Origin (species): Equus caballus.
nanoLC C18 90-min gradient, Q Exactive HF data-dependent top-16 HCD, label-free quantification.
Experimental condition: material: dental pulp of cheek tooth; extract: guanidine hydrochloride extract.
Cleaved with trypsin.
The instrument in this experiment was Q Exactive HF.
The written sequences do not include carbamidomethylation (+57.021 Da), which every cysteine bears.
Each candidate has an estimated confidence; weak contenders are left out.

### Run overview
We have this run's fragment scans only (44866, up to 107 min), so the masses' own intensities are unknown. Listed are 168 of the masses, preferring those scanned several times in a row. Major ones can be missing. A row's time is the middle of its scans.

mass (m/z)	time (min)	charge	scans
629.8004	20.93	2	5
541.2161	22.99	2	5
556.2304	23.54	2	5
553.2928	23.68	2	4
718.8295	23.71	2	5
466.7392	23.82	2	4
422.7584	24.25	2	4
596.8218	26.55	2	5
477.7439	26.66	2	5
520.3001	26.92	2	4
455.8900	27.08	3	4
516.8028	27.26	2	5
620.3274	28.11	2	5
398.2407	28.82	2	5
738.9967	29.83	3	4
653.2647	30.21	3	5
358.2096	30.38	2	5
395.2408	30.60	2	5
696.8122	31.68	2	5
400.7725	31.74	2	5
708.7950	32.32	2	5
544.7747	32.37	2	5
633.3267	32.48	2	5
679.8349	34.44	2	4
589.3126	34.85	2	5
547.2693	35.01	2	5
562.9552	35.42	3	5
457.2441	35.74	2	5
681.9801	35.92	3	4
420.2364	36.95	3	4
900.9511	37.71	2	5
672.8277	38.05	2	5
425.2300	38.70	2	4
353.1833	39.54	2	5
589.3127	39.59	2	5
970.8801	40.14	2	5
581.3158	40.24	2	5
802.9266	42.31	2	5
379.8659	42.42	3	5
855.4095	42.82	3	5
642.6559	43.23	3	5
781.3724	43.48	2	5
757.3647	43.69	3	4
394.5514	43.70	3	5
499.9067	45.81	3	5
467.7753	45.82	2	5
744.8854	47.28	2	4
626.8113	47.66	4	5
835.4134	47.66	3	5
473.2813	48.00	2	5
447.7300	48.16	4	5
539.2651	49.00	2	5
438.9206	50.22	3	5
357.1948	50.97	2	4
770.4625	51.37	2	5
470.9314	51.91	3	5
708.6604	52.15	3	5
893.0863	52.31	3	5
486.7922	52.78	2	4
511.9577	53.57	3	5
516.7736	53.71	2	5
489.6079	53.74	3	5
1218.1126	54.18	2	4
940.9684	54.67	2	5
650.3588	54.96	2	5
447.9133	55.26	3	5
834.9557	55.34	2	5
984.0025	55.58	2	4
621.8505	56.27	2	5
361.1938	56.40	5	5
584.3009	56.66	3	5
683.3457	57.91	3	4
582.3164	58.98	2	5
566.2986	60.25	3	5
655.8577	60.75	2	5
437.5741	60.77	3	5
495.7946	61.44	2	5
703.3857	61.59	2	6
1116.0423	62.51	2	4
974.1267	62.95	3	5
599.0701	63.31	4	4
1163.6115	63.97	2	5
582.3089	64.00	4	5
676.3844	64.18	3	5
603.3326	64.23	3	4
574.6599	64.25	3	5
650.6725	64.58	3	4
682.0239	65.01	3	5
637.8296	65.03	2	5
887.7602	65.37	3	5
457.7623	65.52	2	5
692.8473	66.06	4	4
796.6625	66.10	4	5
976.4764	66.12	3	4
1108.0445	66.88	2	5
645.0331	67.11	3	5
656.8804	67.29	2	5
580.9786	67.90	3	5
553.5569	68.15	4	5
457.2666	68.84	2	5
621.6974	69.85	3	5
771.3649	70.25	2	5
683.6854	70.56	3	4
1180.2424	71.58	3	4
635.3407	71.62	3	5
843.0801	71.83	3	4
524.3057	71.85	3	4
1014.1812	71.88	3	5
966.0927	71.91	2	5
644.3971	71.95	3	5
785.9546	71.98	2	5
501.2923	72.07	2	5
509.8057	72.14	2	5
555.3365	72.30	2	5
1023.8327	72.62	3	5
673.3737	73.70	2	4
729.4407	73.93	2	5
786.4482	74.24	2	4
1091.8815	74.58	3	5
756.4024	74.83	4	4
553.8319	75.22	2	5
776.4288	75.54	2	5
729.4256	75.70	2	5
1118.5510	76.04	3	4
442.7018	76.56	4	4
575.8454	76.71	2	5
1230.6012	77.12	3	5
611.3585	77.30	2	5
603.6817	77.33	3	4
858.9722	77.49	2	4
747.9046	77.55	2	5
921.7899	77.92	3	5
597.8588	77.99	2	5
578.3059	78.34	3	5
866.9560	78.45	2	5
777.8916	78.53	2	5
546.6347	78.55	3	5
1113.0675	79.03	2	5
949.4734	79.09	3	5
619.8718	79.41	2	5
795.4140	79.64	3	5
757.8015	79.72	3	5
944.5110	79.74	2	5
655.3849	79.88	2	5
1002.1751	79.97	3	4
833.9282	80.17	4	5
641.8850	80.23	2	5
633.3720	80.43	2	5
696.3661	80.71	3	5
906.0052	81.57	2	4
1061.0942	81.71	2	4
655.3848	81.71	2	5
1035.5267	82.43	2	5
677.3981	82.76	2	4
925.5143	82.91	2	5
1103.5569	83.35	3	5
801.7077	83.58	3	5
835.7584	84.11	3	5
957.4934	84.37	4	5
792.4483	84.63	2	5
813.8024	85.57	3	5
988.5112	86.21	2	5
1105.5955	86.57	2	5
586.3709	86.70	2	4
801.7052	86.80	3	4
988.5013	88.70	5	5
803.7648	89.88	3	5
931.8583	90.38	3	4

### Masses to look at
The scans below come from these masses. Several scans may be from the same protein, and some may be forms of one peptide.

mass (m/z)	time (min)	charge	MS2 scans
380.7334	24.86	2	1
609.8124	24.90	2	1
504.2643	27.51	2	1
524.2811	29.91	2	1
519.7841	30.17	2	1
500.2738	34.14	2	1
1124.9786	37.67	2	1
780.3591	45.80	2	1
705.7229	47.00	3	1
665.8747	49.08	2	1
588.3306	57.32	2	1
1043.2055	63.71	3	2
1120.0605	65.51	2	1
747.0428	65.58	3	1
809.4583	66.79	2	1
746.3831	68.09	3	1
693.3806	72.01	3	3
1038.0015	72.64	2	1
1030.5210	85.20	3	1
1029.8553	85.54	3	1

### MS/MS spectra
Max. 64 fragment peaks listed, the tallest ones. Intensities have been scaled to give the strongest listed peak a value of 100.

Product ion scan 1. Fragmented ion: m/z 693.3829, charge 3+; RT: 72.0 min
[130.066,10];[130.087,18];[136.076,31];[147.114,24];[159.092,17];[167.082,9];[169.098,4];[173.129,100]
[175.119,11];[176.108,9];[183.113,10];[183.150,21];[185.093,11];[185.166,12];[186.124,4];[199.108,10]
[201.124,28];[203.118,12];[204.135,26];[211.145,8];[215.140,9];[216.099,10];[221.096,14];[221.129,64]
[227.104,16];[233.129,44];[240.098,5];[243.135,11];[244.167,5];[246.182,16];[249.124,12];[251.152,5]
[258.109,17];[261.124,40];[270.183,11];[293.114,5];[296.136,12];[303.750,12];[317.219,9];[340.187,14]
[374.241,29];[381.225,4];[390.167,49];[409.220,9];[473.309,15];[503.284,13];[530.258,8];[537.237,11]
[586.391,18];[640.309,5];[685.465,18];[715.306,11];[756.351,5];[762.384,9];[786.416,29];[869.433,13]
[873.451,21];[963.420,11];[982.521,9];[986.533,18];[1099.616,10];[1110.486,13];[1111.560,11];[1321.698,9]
Likeliest peptide: SLQELLSAHILSPWGAEVK, fairly high
Source protein: Poly [ADP-ribose] polymerase (PARP1, A0A3Q2HCI1)
Peak labels: 130.087 y(1)-NH3; 147.114 y(1); 159.092 imm W; 173.129 a(2); 183.113 b(2)-H2O; 201.124 b(2); 240.098 internal GAE-H2O; 246.182 y(2); 258.109 internal GAE; 296.136 internal SAH; 409.220 internal LSAH; 503.284 y(5); 640.309 internal PWGAEV; 786.416 y(7); 873.451 y(8); 986.533 y(9); 1099.616 y(10)

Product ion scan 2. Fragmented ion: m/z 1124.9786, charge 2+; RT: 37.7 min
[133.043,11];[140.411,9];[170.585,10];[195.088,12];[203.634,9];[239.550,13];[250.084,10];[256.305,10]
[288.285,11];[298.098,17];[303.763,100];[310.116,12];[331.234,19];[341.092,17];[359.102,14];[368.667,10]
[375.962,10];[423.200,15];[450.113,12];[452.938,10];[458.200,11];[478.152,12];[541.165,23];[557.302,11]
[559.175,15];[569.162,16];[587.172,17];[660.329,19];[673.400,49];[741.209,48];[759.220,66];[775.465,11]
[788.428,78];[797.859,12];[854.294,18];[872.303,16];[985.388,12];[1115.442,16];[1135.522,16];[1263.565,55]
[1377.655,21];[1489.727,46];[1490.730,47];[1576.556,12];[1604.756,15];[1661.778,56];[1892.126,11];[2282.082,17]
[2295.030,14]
Likeliest peptide: none found
Part of the spectrum fits: ECCHGDLLECADDRADLAK [z=2] - 331.234 y(3); 450.113 b(3); 587.172 b(4); 673.400 y(6); 759.220 b(6); 788.428 y(7); 872.303 b(7); 985.388 b(8); 1263.565 y(11); 1489.727 y(13); 1604.756 y(14); 1661.778 y(15)

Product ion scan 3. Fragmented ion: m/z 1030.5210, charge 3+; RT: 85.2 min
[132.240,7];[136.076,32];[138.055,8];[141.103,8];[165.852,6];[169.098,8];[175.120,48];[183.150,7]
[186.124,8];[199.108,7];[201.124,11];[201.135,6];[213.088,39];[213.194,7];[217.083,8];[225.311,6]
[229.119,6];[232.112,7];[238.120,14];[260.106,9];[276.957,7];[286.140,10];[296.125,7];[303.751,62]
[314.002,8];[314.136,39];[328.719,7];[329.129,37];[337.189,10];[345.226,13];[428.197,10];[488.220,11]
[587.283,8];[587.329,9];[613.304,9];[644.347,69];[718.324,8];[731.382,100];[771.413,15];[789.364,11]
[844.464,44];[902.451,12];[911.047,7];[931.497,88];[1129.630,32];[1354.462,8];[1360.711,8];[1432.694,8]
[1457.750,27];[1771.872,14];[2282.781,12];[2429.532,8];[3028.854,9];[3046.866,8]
Likeliest peptide: MGVEAVMALLEATPDTPACVVSLSGNQAVR picked at isotope +3, high
Source protein: ATP-dependent 6-phosphofructokinase, muscle type (PFKM, Q867C9)
Peak labels: 141.103 internal PA-CO; 169.098 internal PA; 175.120 y(1); 199.108 internal TP; 201.124 internal SL; 213.088 internal PD; 217.083 internal DT; 229.119 internal VE; 232.112 internal CV-CO; 260.106 internal CV; 286.140 internal GVE; 296.125 internal TPD-H2O; 314.136 internal TPD; 329.129 internal PAC; 345.226 y(3); 428.197 internal PACV; 488.220 b(5); 587.283 b(6); 587.329 y(5); 644.347 y(6); 718.324 b(7); 731.382 y(7); 789.364 b(8); 844.464 y(8); 902.451 b(9); 931.497 y(9); 1129.630 y(11); 1360.711 y(13); 1457.750 y(14)

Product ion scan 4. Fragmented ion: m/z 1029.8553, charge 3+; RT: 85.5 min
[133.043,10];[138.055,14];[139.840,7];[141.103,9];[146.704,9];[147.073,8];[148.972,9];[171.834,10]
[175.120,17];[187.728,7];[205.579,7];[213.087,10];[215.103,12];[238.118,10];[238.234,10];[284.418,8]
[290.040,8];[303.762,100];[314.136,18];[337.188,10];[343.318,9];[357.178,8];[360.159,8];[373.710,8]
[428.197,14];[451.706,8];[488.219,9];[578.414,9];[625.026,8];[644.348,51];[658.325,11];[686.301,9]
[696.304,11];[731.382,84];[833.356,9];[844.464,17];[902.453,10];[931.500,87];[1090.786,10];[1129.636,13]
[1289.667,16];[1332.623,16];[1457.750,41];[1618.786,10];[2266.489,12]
Likeliest peptide: MGVEAVMALLEATPDTPACVVSLSGNQAVR picked at isotope +1, fairly high
Source protein: ATP-dependent 6-phosphofructokinase, muscle type (PFKM, Q867C9)
Peak labels: 133.043 imm C(cam); 175.120 y(1); 213.087 internal PD; 314.136 internal TPD; 357.178 internal GVEA; 428.197 internal PACV; 488.219 b(5); 644.348 y(6); 731.382 y(7); 844.464 y(8); 902.453 b(9); 931.500 y(9); 1129.636 y(11); 1289.667 y(12); 1457.750 y(14)

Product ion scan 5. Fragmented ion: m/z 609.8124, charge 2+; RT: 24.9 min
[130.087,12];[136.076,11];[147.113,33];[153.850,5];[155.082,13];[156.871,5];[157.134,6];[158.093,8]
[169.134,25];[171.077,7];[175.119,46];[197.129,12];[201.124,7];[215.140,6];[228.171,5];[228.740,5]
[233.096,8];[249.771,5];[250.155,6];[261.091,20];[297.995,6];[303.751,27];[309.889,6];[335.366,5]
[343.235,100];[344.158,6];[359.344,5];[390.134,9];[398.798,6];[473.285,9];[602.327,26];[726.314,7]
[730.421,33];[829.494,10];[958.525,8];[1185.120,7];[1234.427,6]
Likeliest peptide: MEEVKEANLR, high
Source protein: Poly [ADP-ribose] polymerase (PARP1, A0A3Q2HCI1)
Peak labels: 158.093 y(1)-NH3; 175.119 y(1); 233.096 a(2); 261.091 b(2); 390.134 b(3); 473.285 y(4); 602.327 y(5); 730.421 y(6); 829.494 y(7)

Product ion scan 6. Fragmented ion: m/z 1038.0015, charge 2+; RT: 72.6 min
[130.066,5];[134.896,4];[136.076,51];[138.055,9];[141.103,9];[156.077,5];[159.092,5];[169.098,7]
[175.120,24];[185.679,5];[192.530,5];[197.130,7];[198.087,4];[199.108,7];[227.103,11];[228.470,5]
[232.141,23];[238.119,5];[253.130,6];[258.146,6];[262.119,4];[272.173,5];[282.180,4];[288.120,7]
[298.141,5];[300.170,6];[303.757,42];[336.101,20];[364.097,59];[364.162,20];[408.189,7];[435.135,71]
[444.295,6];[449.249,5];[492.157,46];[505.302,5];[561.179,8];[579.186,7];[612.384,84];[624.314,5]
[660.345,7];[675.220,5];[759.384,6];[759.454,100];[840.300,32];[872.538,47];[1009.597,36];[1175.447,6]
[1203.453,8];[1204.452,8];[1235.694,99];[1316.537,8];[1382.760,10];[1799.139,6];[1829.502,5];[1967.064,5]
Likeliest peptide: no peptide assigned

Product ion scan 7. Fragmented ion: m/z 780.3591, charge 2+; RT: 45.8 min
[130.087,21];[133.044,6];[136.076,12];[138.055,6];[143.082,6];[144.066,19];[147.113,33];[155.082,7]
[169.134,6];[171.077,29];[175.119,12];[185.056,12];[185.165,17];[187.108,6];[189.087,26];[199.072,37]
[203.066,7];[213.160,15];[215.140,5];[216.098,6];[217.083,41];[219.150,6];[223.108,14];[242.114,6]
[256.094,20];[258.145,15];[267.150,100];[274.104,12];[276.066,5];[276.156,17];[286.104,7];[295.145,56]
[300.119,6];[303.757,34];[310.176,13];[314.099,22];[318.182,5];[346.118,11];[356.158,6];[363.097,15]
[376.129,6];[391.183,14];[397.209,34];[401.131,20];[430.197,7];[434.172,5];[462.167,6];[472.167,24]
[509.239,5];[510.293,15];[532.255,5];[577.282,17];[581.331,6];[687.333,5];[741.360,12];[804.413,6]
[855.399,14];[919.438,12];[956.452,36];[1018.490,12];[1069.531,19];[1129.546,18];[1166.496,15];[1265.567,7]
Likeliest peptide: FFVSCDVQSVDEK, high
Source protein: Acyl-coenzyme A thioesterase THEM4 (THEM4, A0A3Q2HEE7)
Peak labels: 130.087 y(1)-NH3; 133.044 imm C(cam); 147.113 y(1); 258.145 y(2)-H2O; 267.150 a(2); 276.156 y(2); 295.145 b(2); 363.097 internal SCD; 391.183 y(3); 430.197 internal DVQS; 462.167 internal VSCD; 577.282 y(5); 687.333 y(6)-H2O; 804.413 y(7); 919.438 y(8); 1166.496 y(10); 1265.567 y(11)
Likely co-fragmented peptide: DTDSAITNCALSYK [z=2] - 217.083 b(2); 310.176 y(2); 397.209 y(3); 510.293 y(4); 581.331 y(5); 741.360 y(6); 855.399 y(7); 956.452 y(8); 1069.531 y(9)

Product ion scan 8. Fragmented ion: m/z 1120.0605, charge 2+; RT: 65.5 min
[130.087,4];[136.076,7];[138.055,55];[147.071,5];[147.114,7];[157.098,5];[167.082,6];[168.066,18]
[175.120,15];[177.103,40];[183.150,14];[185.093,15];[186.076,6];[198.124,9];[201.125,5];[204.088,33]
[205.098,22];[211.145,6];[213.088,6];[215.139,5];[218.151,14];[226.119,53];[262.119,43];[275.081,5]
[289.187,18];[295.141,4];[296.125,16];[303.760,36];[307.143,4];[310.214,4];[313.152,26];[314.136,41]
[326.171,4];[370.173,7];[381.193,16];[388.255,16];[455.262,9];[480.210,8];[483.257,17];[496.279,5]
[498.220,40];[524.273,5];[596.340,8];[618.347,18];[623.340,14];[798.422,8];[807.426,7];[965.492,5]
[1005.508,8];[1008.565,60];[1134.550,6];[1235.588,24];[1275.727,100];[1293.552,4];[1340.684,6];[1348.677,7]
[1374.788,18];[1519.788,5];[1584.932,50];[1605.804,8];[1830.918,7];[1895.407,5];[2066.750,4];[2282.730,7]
Likeliest peptide: GFGFPQSGLITENCITEVAAK, high
Source protein: Aldehyde oxidase 1 (F7DBR0)
Peak labels: 130.087 y(1)-NH3; 147.114 y(1); 177.103 a(2); 201.125 y(2)-NH3; 205.098 b(2); 218.151 y(2); 262.119 b(3); 289.187 y(3); 295.141 internal PQS-H2O; 313.152 internal PQS; 370.173 internal PQSG; 388.255 y(4); 483.257 internal PQSGL; 596.340 internal PQSGLI; 618.347 y(6); 1005.508 y(9); 1134.550 y(10); 1235.588 y(11); 1605.804 y(15); 1830.918 y(17)

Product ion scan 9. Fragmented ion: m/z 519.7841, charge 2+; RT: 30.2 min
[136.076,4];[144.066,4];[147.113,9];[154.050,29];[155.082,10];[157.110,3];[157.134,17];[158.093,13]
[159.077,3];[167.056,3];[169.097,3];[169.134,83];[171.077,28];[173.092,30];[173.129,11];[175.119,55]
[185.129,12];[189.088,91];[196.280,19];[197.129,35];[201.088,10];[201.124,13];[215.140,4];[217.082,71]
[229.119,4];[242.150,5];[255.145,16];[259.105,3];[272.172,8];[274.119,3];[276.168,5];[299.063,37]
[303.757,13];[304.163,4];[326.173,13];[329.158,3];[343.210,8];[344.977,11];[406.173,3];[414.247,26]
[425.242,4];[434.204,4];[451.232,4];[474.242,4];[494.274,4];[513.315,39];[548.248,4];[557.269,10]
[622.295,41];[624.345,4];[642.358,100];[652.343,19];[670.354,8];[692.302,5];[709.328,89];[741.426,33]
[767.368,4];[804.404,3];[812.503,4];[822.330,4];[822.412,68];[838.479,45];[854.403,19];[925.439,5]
Likeliest peptide: AEPVEVAAPR, high
Source protein: Poly [ADP-ribose] polymerase (PARP1, A0A3Q2HCI1)
Peak labels: 157.110 y(1)-H2O; 158.093 y(1)-NH3; 173.092 a(2); 175.119 y(1); 201.088 b(2); 242.150 internal VAA; 255.145 y(2)-NH3; 272.172 y(2); 326.173 internal EPV; 343.210 y(3); 414.247 y(4); 425.242 internal PVEV; 513.315 y(5); 624.345 y(6)-H2O; 642.358 y(6); 741.426 y(7); 838.479 y(8)
Likely co-fragmented peptide: SELSGNFER [z=2] - 217.082 b(2); 304.163 y(2); 451.232 y(3); 622.295 y(5); 709.328 y(6); 822.412 y(7)

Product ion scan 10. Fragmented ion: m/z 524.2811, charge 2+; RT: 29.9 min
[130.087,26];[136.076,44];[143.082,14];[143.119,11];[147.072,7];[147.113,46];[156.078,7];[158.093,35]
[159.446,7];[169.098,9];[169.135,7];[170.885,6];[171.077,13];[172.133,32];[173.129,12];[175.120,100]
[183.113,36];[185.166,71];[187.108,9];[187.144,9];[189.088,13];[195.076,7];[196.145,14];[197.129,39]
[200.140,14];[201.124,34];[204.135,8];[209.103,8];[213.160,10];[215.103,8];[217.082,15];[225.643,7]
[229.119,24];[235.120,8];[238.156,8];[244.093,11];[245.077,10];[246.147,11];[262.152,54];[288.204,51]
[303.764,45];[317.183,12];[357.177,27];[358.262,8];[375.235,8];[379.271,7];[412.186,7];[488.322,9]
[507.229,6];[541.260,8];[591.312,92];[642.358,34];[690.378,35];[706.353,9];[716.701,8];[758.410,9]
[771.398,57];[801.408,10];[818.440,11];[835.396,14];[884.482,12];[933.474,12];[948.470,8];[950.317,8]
Likeliest peptide: LDQVSSEIR picked at isotope +1, high
Source protein: Very-long-chain 3-oxoacyl-CoA reductase (HSD17B12, A0A5F5PMD5)
Peak labels: 158.093 y(1)-NH3; 175.120 y(1); 201.124 a(2); 229.119 b(2); 288.204 y(2); 357.177 b(3); 591.312 y(5); 690.378 y(6); 801.408 y(7)-NH3; 818.440 y(7); 933.474 y(8)

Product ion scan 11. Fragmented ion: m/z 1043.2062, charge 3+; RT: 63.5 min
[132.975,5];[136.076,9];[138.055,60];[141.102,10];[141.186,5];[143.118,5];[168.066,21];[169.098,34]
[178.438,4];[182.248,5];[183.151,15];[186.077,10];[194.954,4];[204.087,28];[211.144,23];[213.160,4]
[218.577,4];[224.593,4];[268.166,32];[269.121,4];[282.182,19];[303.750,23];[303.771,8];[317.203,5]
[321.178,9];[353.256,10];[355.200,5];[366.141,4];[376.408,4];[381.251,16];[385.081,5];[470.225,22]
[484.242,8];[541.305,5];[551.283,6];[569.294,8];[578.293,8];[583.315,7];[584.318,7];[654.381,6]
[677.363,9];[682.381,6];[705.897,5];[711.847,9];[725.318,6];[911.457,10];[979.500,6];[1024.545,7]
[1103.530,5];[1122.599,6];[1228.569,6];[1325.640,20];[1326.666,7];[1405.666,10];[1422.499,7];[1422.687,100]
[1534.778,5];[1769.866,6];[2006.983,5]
Likeliest peptide: IPAVSDVPTELHVSFLPPSQNSNTLYSSK, fairly high
Source protein: Aldehyde oxidase 1 (F7DBR0)
Peak labels: 136.076 imm Y; 183.151 a(2); 211.144 b(2); 268.166 internal PAV; 282.182 b(3); 321.178 y(3); 353.256 a(4); 355.200 internal PAVS; 381.251 b(4); 470.225 internal PAVSD; 484.242 y(4); 569.294 internal PAVSDV; 578.293 internal PTELH; 583.315 b(6); 654.381 a(7); 677.363 internal PTELHV; 682.381 b(7); 711.847 y(13)²⁺; 1122.599 b(11); 1228.569 y(11); 1325.640 y(12); 1405.666 y(13)-NH3; 1422.687 y(13); 1769.866 y(16)

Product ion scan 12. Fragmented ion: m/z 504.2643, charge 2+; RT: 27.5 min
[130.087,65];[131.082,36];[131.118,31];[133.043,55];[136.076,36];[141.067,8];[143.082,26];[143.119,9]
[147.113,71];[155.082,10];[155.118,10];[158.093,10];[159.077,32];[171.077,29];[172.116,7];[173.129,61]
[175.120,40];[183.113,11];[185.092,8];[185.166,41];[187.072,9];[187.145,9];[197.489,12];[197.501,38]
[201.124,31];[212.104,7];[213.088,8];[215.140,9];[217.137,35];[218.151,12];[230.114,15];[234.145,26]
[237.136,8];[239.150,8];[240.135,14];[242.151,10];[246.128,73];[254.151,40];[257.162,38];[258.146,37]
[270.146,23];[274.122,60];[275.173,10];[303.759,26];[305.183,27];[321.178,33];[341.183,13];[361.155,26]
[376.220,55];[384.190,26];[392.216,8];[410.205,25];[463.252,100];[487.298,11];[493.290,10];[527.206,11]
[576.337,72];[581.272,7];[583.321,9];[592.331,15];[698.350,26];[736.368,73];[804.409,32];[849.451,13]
Likeliest peptide: ASLCISTQK, high
Source protein: Poly [ADP-ribose] polymerase (PARP1, A0A3Q2HCI1)
Peak labels: 130.087 y(1)-NH3; 131.082 a(2); 133.043 imm C(cam); 141.067 b(2)-H2O; 147.113 y(1); 159.077 b(2); 254.151 b(3)-H2O; 257.162 y(2)-H2O; 258.146 y(2)-NH3; 275.173 y(2); 361.155 internal SLC; 376.220 y(3); 463.252 y(4); 576.337 y(5); 736.368 y(6); 849.451 y(7)

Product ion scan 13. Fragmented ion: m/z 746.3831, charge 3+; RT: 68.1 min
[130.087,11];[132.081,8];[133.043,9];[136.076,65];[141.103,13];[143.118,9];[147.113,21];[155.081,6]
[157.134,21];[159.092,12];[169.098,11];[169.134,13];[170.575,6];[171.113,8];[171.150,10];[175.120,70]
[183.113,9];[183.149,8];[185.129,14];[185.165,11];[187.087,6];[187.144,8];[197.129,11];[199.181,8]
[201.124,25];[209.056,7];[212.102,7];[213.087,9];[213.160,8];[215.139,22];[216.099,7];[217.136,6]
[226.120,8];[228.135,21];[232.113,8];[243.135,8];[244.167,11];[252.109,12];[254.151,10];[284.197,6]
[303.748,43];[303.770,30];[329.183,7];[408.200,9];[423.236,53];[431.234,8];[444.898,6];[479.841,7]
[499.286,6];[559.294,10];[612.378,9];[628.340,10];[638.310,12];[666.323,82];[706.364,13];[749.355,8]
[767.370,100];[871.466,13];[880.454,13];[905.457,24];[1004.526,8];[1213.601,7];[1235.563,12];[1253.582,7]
Likeliest peptide: LGITNLCVIGGDGSLTGADTFR, high
Source protein: ATP-dependent 6-phosphofructokinase, muscle type (PFKM, Q867C9)
Peak labels: 133.043 imm C(cam); 143.118 a(2); 171.113 b(2); 175.120 y(1); 228.135 internal IGG; 284.197 b(3); 329.183 internal ITN; 423.236 y(3); 499.286 b(5); 612.378 b(6); 666.323 y(6); 749.355 y(7)-H2O; 767.370 y(7); 871.466 b(8); 880.454 y(8); 1235.563 y(13)-H2O; 1253.582 y(13)

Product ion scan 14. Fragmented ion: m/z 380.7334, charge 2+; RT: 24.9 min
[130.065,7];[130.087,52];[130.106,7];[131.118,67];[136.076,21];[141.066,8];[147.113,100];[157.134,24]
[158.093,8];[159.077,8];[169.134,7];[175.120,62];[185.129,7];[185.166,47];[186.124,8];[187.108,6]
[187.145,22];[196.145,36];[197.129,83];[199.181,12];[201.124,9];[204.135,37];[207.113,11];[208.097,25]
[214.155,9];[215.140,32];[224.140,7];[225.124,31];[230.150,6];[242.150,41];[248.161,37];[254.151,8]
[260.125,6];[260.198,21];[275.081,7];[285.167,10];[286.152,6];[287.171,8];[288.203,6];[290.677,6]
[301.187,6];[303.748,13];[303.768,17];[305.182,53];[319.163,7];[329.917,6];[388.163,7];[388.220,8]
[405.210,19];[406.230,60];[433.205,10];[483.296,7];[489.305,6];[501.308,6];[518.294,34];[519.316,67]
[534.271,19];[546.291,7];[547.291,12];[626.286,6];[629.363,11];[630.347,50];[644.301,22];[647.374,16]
Likeliest peptide: LQLTGTK, high
Source protein: Aldehyde oxidase 1 (F7DBR0)
Peak labels: 130.087 y(1)-NH3; 141.066 internal TG-H2O; 147.113 y(1); 159.077 internal TG; 187.145 internal LT-CO; 197.129 internal LT-H2O; 214.155 a(2); 215.140 internal LT; 224.140 b(2)-H2O; 225.124 b(2)-NH3; 230.150 y(2)-H2O; 242.150 b(2); 248.161 y(2); 260.125 internal TGT; 287.171 y(3)-H2O; 305.182 y(3); 388.220 y(4)-H2O; 406.230 y(4); 501.308 y(5)-H2O; 519.316 y(5); 629.363 y(6)-H2O; 630.347 y(6)-NH3; 647.374 y(6)

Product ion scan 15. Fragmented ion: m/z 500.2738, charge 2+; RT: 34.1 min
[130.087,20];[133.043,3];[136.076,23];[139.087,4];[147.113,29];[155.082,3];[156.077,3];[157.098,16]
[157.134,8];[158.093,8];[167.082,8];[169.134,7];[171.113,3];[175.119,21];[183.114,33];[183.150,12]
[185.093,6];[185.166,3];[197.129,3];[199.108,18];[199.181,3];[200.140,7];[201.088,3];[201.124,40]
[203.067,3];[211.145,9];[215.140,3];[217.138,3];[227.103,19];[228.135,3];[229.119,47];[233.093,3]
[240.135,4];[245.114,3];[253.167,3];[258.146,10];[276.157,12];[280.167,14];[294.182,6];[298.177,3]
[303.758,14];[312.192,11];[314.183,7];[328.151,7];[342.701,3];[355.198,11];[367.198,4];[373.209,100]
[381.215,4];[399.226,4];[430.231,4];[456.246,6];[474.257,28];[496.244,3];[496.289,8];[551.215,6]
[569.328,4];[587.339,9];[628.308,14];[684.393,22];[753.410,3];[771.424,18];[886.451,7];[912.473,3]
Likeliest peptide: LDSPLTPEK, high
Source protein: Aldehyde oxidase 1 (F7DBR0)
Peak labels: 130.087 y(1)-NH3; 147.113 y(1); 157.098 internal SP-CO; 167.082 internal SP-H2O; 171.113 internal TP-CO; 183.150 internal PL-CO; 185.093 internal SP; 197.129 internal LT-H2O; 199.108 internal TP; 201.124 a(2); 203.067 internal DS; 211.145 internal PL; 215.140 internal LT; 227.103 internal PE; 229.119 b(2); 258.146 y(2)-H2O; 276.157 y(2); 280.167 internal SPL-H2O; 294.182 internal PLT-H2O; 298.177 internal SPL; 312.192 internal PLT; 328.151 internal TPE; 342.701 y(6)²⁺; 355.198 y(3)-H2O; 373.209 y(3); 399.226 internal SPLT; 456.246 y(4)-H2O; 474.257 y(4); 569.328 y(5)-H2O; 587.339 y(5); 684.393 y(6); 753.410 y(7)-H2O; 771.424 y(7); 886.451 y(8)

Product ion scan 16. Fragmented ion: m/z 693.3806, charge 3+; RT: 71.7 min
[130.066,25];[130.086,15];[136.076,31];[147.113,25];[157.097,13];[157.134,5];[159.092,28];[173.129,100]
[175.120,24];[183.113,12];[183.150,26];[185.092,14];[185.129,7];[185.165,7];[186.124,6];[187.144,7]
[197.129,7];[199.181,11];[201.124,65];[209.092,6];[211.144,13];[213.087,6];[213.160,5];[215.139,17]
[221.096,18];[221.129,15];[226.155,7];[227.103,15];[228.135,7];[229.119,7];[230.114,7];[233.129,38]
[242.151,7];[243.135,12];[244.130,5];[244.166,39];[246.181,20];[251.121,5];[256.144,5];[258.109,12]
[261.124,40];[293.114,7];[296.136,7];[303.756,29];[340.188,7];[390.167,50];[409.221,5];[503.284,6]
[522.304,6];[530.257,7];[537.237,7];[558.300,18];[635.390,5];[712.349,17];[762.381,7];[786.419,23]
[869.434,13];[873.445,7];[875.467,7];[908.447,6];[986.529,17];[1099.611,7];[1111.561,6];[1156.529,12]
The same precursor as scan 1 and at about the same time. Shared peaks include scan 1's b(2), y(1), y(2), y(5), y(7), y(8), y(9) and y(10).
Likeliest peptide: SLQELLSAHILSPWGAEVK, high
Source protein: Poly [ADP-ribose] polymerase (PARP1, A0A3Q2HCI1)
Peak labels: 130.086 y(1)-NH3; 147.113 y(1); 159.092 imm W; 173.129 a(2); 183.113 b(2)-H2O; 201.124 b(2); 246.181 y(2); 258.109 internal GAE; 296.136 internal SAH; 409.221 internal LSAH; 503.284 y(5); 786.419 y(7); 873.445 y(8); 875.467 y(16)²⁺; 986.529 y(9); 1099.611 y(10)

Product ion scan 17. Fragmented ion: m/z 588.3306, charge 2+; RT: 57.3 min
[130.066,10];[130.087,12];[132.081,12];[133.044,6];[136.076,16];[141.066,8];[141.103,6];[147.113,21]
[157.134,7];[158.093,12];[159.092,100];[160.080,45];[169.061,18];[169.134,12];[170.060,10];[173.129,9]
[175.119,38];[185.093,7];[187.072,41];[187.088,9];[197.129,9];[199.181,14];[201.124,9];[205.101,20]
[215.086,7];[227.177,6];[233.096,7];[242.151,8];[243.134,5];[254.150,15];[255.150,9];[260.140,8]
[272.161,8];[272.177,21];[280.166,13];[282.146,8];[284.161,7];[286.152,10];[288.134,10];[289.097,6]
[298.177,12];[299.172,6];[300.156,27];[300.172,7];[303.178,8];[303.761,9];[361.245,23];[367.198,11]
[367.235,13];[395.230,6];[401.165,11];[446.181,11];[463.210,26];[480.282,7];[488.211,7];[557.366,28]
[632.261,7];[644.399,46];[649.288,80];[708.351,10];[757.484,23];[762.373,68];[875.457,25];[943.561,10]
Likeliest peptide: MTWISPVTLK, high
Source protein: Aldehyde oxidase 1 (F7DBR0)
Peak labels: 130.087 y(1)-NH3; 147.113 y(1); 159.092 imm W; 205.101 a(2); 215.086 b(2)-H2O; 233.096 b(2); 280.166 internal ISP-H2O; 284.161 internal SPV; 298.177 internal ISP; 361.245 y(3); 401.165 b(3)-H2O; 557.366 y(5); 644.399 y(6); 757.484 y(7); 943.561 y(8)
Likely co-fragmented peptide: EGLLLWCQR [z=2] - 175.119 y(1); 187.072 b(2); 300.156 b(3); 303.178 y(2); 463.210 y(3); 649.288 y(4); 762.373 y(5); 875.457 y(6)

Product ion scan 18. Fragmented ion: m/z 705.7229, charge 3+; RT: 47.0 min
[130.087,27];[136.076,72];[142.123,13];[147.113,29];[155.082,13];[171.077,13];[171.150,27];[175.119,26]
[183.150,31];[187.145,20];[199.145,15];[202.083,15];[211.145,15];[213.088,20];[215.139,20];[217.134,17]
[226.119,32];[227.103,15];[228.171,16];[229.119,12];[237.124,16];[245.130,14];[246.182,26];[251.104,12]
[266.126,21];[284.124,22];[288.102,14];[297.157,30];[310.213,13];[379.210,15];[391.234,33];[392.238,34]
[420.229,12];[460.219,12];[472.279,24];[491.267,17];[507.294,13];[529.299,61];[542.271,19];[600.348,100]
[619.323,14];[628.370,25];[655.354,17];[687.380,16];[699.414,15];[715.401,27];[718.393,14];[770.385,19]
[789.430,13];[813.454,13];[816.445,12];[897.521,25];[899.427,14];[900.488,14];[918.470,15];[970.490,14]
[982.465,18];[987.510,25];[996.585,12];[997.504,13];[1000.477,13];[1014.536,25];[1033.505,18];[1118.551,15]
Likeliest peptide: VKYPQAPIVMGNTSVGPEVK picked at isotope +1, high
Source protein: Aldehyde oxidase 1 (F7DBR0)
Peak labels: 130.087 y(1)-NH3; 136.076 imm Y; 147.113 y(1); 211.145 b(2)-NH3; 228.171 b(2); 246.182 y(2); 284.124 internal GPE; 297.157 internal PQA; 310.213 internal PIV; 391.234 b(3); 460.219 internal YPQA; 472.279 y(4); 507.294 internal PQAPI; 529.299 y(5); 628.370 y(6); 687.380 b(6); 715.401 y(7); 816.445 y(8); 897.521 b(8); 970.490 y(10)-NH3; 987.510 y(10); 996.585 b(9); 1118.551 y(11)

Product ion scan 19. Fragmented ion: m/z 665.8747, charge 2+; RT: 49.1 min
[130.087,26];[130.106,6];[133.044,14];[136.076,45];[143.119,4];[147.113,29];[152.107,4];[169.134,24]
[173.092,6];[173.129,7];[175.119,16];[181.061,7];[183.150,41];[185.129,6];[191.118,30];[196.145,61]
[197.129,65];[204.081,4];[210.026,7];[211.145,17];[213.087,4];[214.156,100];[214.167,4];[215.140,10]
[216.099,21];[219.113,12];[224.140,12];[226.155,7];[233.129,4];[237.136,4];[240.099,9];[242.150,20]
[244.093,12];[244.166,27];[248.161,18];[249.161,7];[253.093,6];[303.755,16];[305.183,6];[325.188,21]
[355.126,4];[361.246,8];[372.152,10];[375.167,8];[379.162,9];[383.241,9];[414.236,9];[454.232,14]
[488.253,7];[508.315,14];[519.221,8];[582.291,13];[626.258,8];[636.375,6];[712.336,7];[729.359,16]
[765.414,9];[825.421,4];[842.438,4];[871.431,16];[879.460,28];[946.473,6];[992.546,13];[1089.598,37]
Likeliest peptide: QIPLNEQFLTK, high
Source protein: Aldehyde oxidase 1 (F7DBR0)
Peak labels: 130.087 y(1)-NH3; 147.113 y(1); 214.156 a(2); 224.140 b(2)-H2O; 242.150 b(2); 248.161 y(2); 325.188 internal PLN; 361.246 y(3); 372.152 internal NEQ; 454.232 internal PLNE; 508.315 y(4); 519.221 internal NEQF; 582.291 internal PLNEQ; 636.375 y(5); 729.359 internal PLNEQF; 765.414 y(6); 879.460 y(7); 992.546 y(8); 1089.598 y(9)

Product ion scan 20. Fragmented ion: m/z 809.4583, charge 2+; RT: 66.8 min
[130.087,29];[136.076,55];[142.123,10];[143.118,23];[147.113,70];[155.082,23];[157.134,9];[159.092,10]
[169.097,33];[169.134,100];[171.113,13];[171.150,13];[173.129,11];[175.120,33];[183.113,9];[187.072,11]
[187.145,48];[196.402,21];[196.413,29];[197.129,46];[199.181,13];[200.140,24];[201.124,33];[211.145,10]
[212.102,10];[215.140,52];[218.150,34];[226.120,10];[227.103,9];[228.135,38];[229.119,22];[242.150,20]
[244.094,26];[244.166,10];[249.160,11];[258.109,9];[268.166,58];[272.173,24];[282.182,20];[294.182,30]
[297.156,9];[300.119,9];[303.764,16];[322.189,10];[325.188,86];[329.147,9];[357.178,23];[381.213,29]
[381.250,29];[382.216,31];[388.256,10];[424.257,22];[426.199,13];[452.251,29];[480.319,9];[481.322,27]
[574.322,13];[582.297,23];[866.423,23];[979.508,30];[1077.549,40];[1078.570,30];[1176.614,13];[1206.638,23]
Likeliest peptide: LTPVQVLEYGEAVAK picked at isotope +1, fairly high
Source protein: Sorbin and SH3 domain containing 1 (SORBS1, F7E373)
Peak labels: 130.087 y(1)-NH3; 136.076 imm Y; 147.113 y(1); 187.145 a(2); 197.129 b(2)-H2O; 200.140 y(2)-H2O; 201.124 y(2)-NH3; 215.140 b(2); 218.150 y(2); 242.150 internal AVA; 258.109 internal GEA; 294.182 b(3)-H2O; 325.188 internal PVQ; 357.178 internal GEAV; 388.256 y(4); 424.257 internal PVQV; 574.322 y(6); 866.423 y(8); 979.508 y(9); 1078.570 y(10); 1206.638 y(11)

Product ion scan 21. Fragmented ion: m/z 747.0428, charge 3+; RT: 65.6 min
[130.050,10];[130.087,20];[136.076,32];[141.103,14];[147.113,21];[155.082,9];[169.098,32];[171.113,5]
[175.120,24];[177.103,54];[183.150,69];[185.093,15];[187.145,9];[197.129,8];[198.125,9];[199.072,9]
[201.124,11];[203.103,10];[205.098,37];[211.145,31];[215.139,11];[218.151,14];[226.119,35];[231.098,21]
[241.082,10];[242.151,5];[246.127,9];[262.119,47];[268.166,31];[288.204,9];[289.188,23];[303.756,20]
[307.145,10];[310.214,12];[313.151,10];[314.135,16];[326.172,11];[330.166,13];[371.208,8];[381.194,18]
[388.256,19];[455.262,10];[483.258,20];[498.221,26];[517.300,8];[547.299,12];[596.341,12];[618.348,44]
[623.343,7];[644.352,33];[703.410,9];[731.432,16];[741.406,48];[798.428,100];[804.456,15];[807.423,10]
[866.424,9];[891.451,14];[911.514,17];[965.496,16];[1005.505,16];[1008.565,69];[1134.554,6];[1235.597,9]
The same neutral mass as scan 8, at another charge and at about the same time. The peaks in common include scan 8's y(1), y(2), y(3), y(4), y(6), y(9), y(10) and y(11).
Likeliest peptide: GFGFPQSGLITENCITEVAAK, high
Source protein: Aldehyde oxidase 1 (F7DBR0)
Peak labels: 130.087 y(1)-NH3; 147.113 y(1); 177.103 a(2); 201.124 y(2)-NH3; 205.098 b(2); 218.151 y(2); 242.151 internal VAA; 262.119 b(3); 289.188 y(3); 313.151 internal PQS; 330.166 internal TEV; 388.256 y(4); 483.258 internal PQSGL; 517.300 y(5); 596.341 internal PQSGLI; 618.348 y(6); 731.432 y(7); 1005.505 y(9); 1134.554 y(10); 1235.597 y(11)
Likely co-fragmented peptide: ASPSPTDPIVPAVPIGPPPAGFR [z=3] - 175.120 y(1); 547.299 y(5); 644.352 y(6); 741.406 y(7); 798.428 y(8); 866.424 b(9); 911.514 y(9); 965.496 b(10); 1008.565 y(10)

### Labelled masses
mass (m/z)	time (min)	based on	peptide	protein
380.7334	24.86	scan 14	LQLTGTK	Aldehyde oxidase 1 (F7DBR0)
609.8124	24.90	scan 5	MEEVKEANLR	PARP1
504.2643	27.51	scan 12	ASLCISTQK	PARP1
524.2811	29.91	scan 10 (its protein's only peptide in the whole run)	LDQVSSEIR picked at isotope +1	HSD17B12 (rests on one peptide)
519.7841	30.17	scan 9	AEPVEVAAPR	PARP1
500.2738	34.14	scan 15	LDSPLTPEK	Aldehyde oxidase 1 (F7DBR0)
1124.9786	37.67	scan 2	not assigned	-
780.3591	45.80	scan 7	FFVSCDVQSVDEK	THEM4
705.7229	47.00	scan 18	VKYPQAPIVMGNTSVGPEVK picked at isotope +1	Aldehyde oxidase 1 (F7DBR0)
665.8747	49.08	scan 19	QIPLNEQFLTK	Aldehyde oxidase 1 (F7DBR0)
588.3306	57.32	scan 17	MTWISPVTLK	Aldehyde oxidase 1 (F7DBR0)
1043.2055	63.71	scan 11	IPAVSDVPTELHVSFLPPSQNSNTLYSSK	Aldehyde oxidase 1 (F7DBR0)
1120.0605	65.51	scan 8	GFGFPQSGLITENCITEVAAK	Aldehyde oxidase 1 (F7DBR0)
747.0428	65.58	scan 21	GFGFPQSGLITENCITEVAAK	Aldehyde oxidase 1 (F7DBR0)
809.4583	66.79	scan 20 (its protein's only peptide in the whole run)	LTPVQVLEYGEAVAK picked at isotope +1	SORBS1 (rests on one peptide)
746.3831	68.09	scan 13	LGITNLCVIGGDGSLTGADTFR	PFKM
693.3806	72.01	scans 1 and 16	SLQELLSAHILSPWGAEVK	PARP1
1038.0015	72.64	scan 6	not assigned	-
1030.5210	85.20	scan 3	MGVEAVMALLEATPDTPACVVSLSGNQAVR picked at isotope +3	PFKM
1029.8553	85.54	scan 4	MGVEAVMALLEATPDTPACVVSLSGNQAVR picked at isotope +1	PFKM

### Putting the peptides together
- Scans 1, 5, 9, 12 and 16: 4 peptides of Poly [ADP-ribose] polymerase (PARP1, A0A3Q2HCI1). These scans cover residues 426-434, 443-452 and 468-496 of its 1086 residues.
- Scans 3, 4 and 13: 2 peptides of ATP-dependent 6-phosphofructokinase, muscle type (PFKM, Q867C9). These scans cover residues 108-129 and 316-345 of its 780 residues.
- Scans 8, 11, 14, 15, 17, 18, 19 and 21: 7 peptides of Aldehyde oxidase 1 (F7DBR0). These scans cover residues 48-54, 254-263, 270-289, 402-412, 935-955, 1239-1267 and 1303-1311 of its 1339 residues.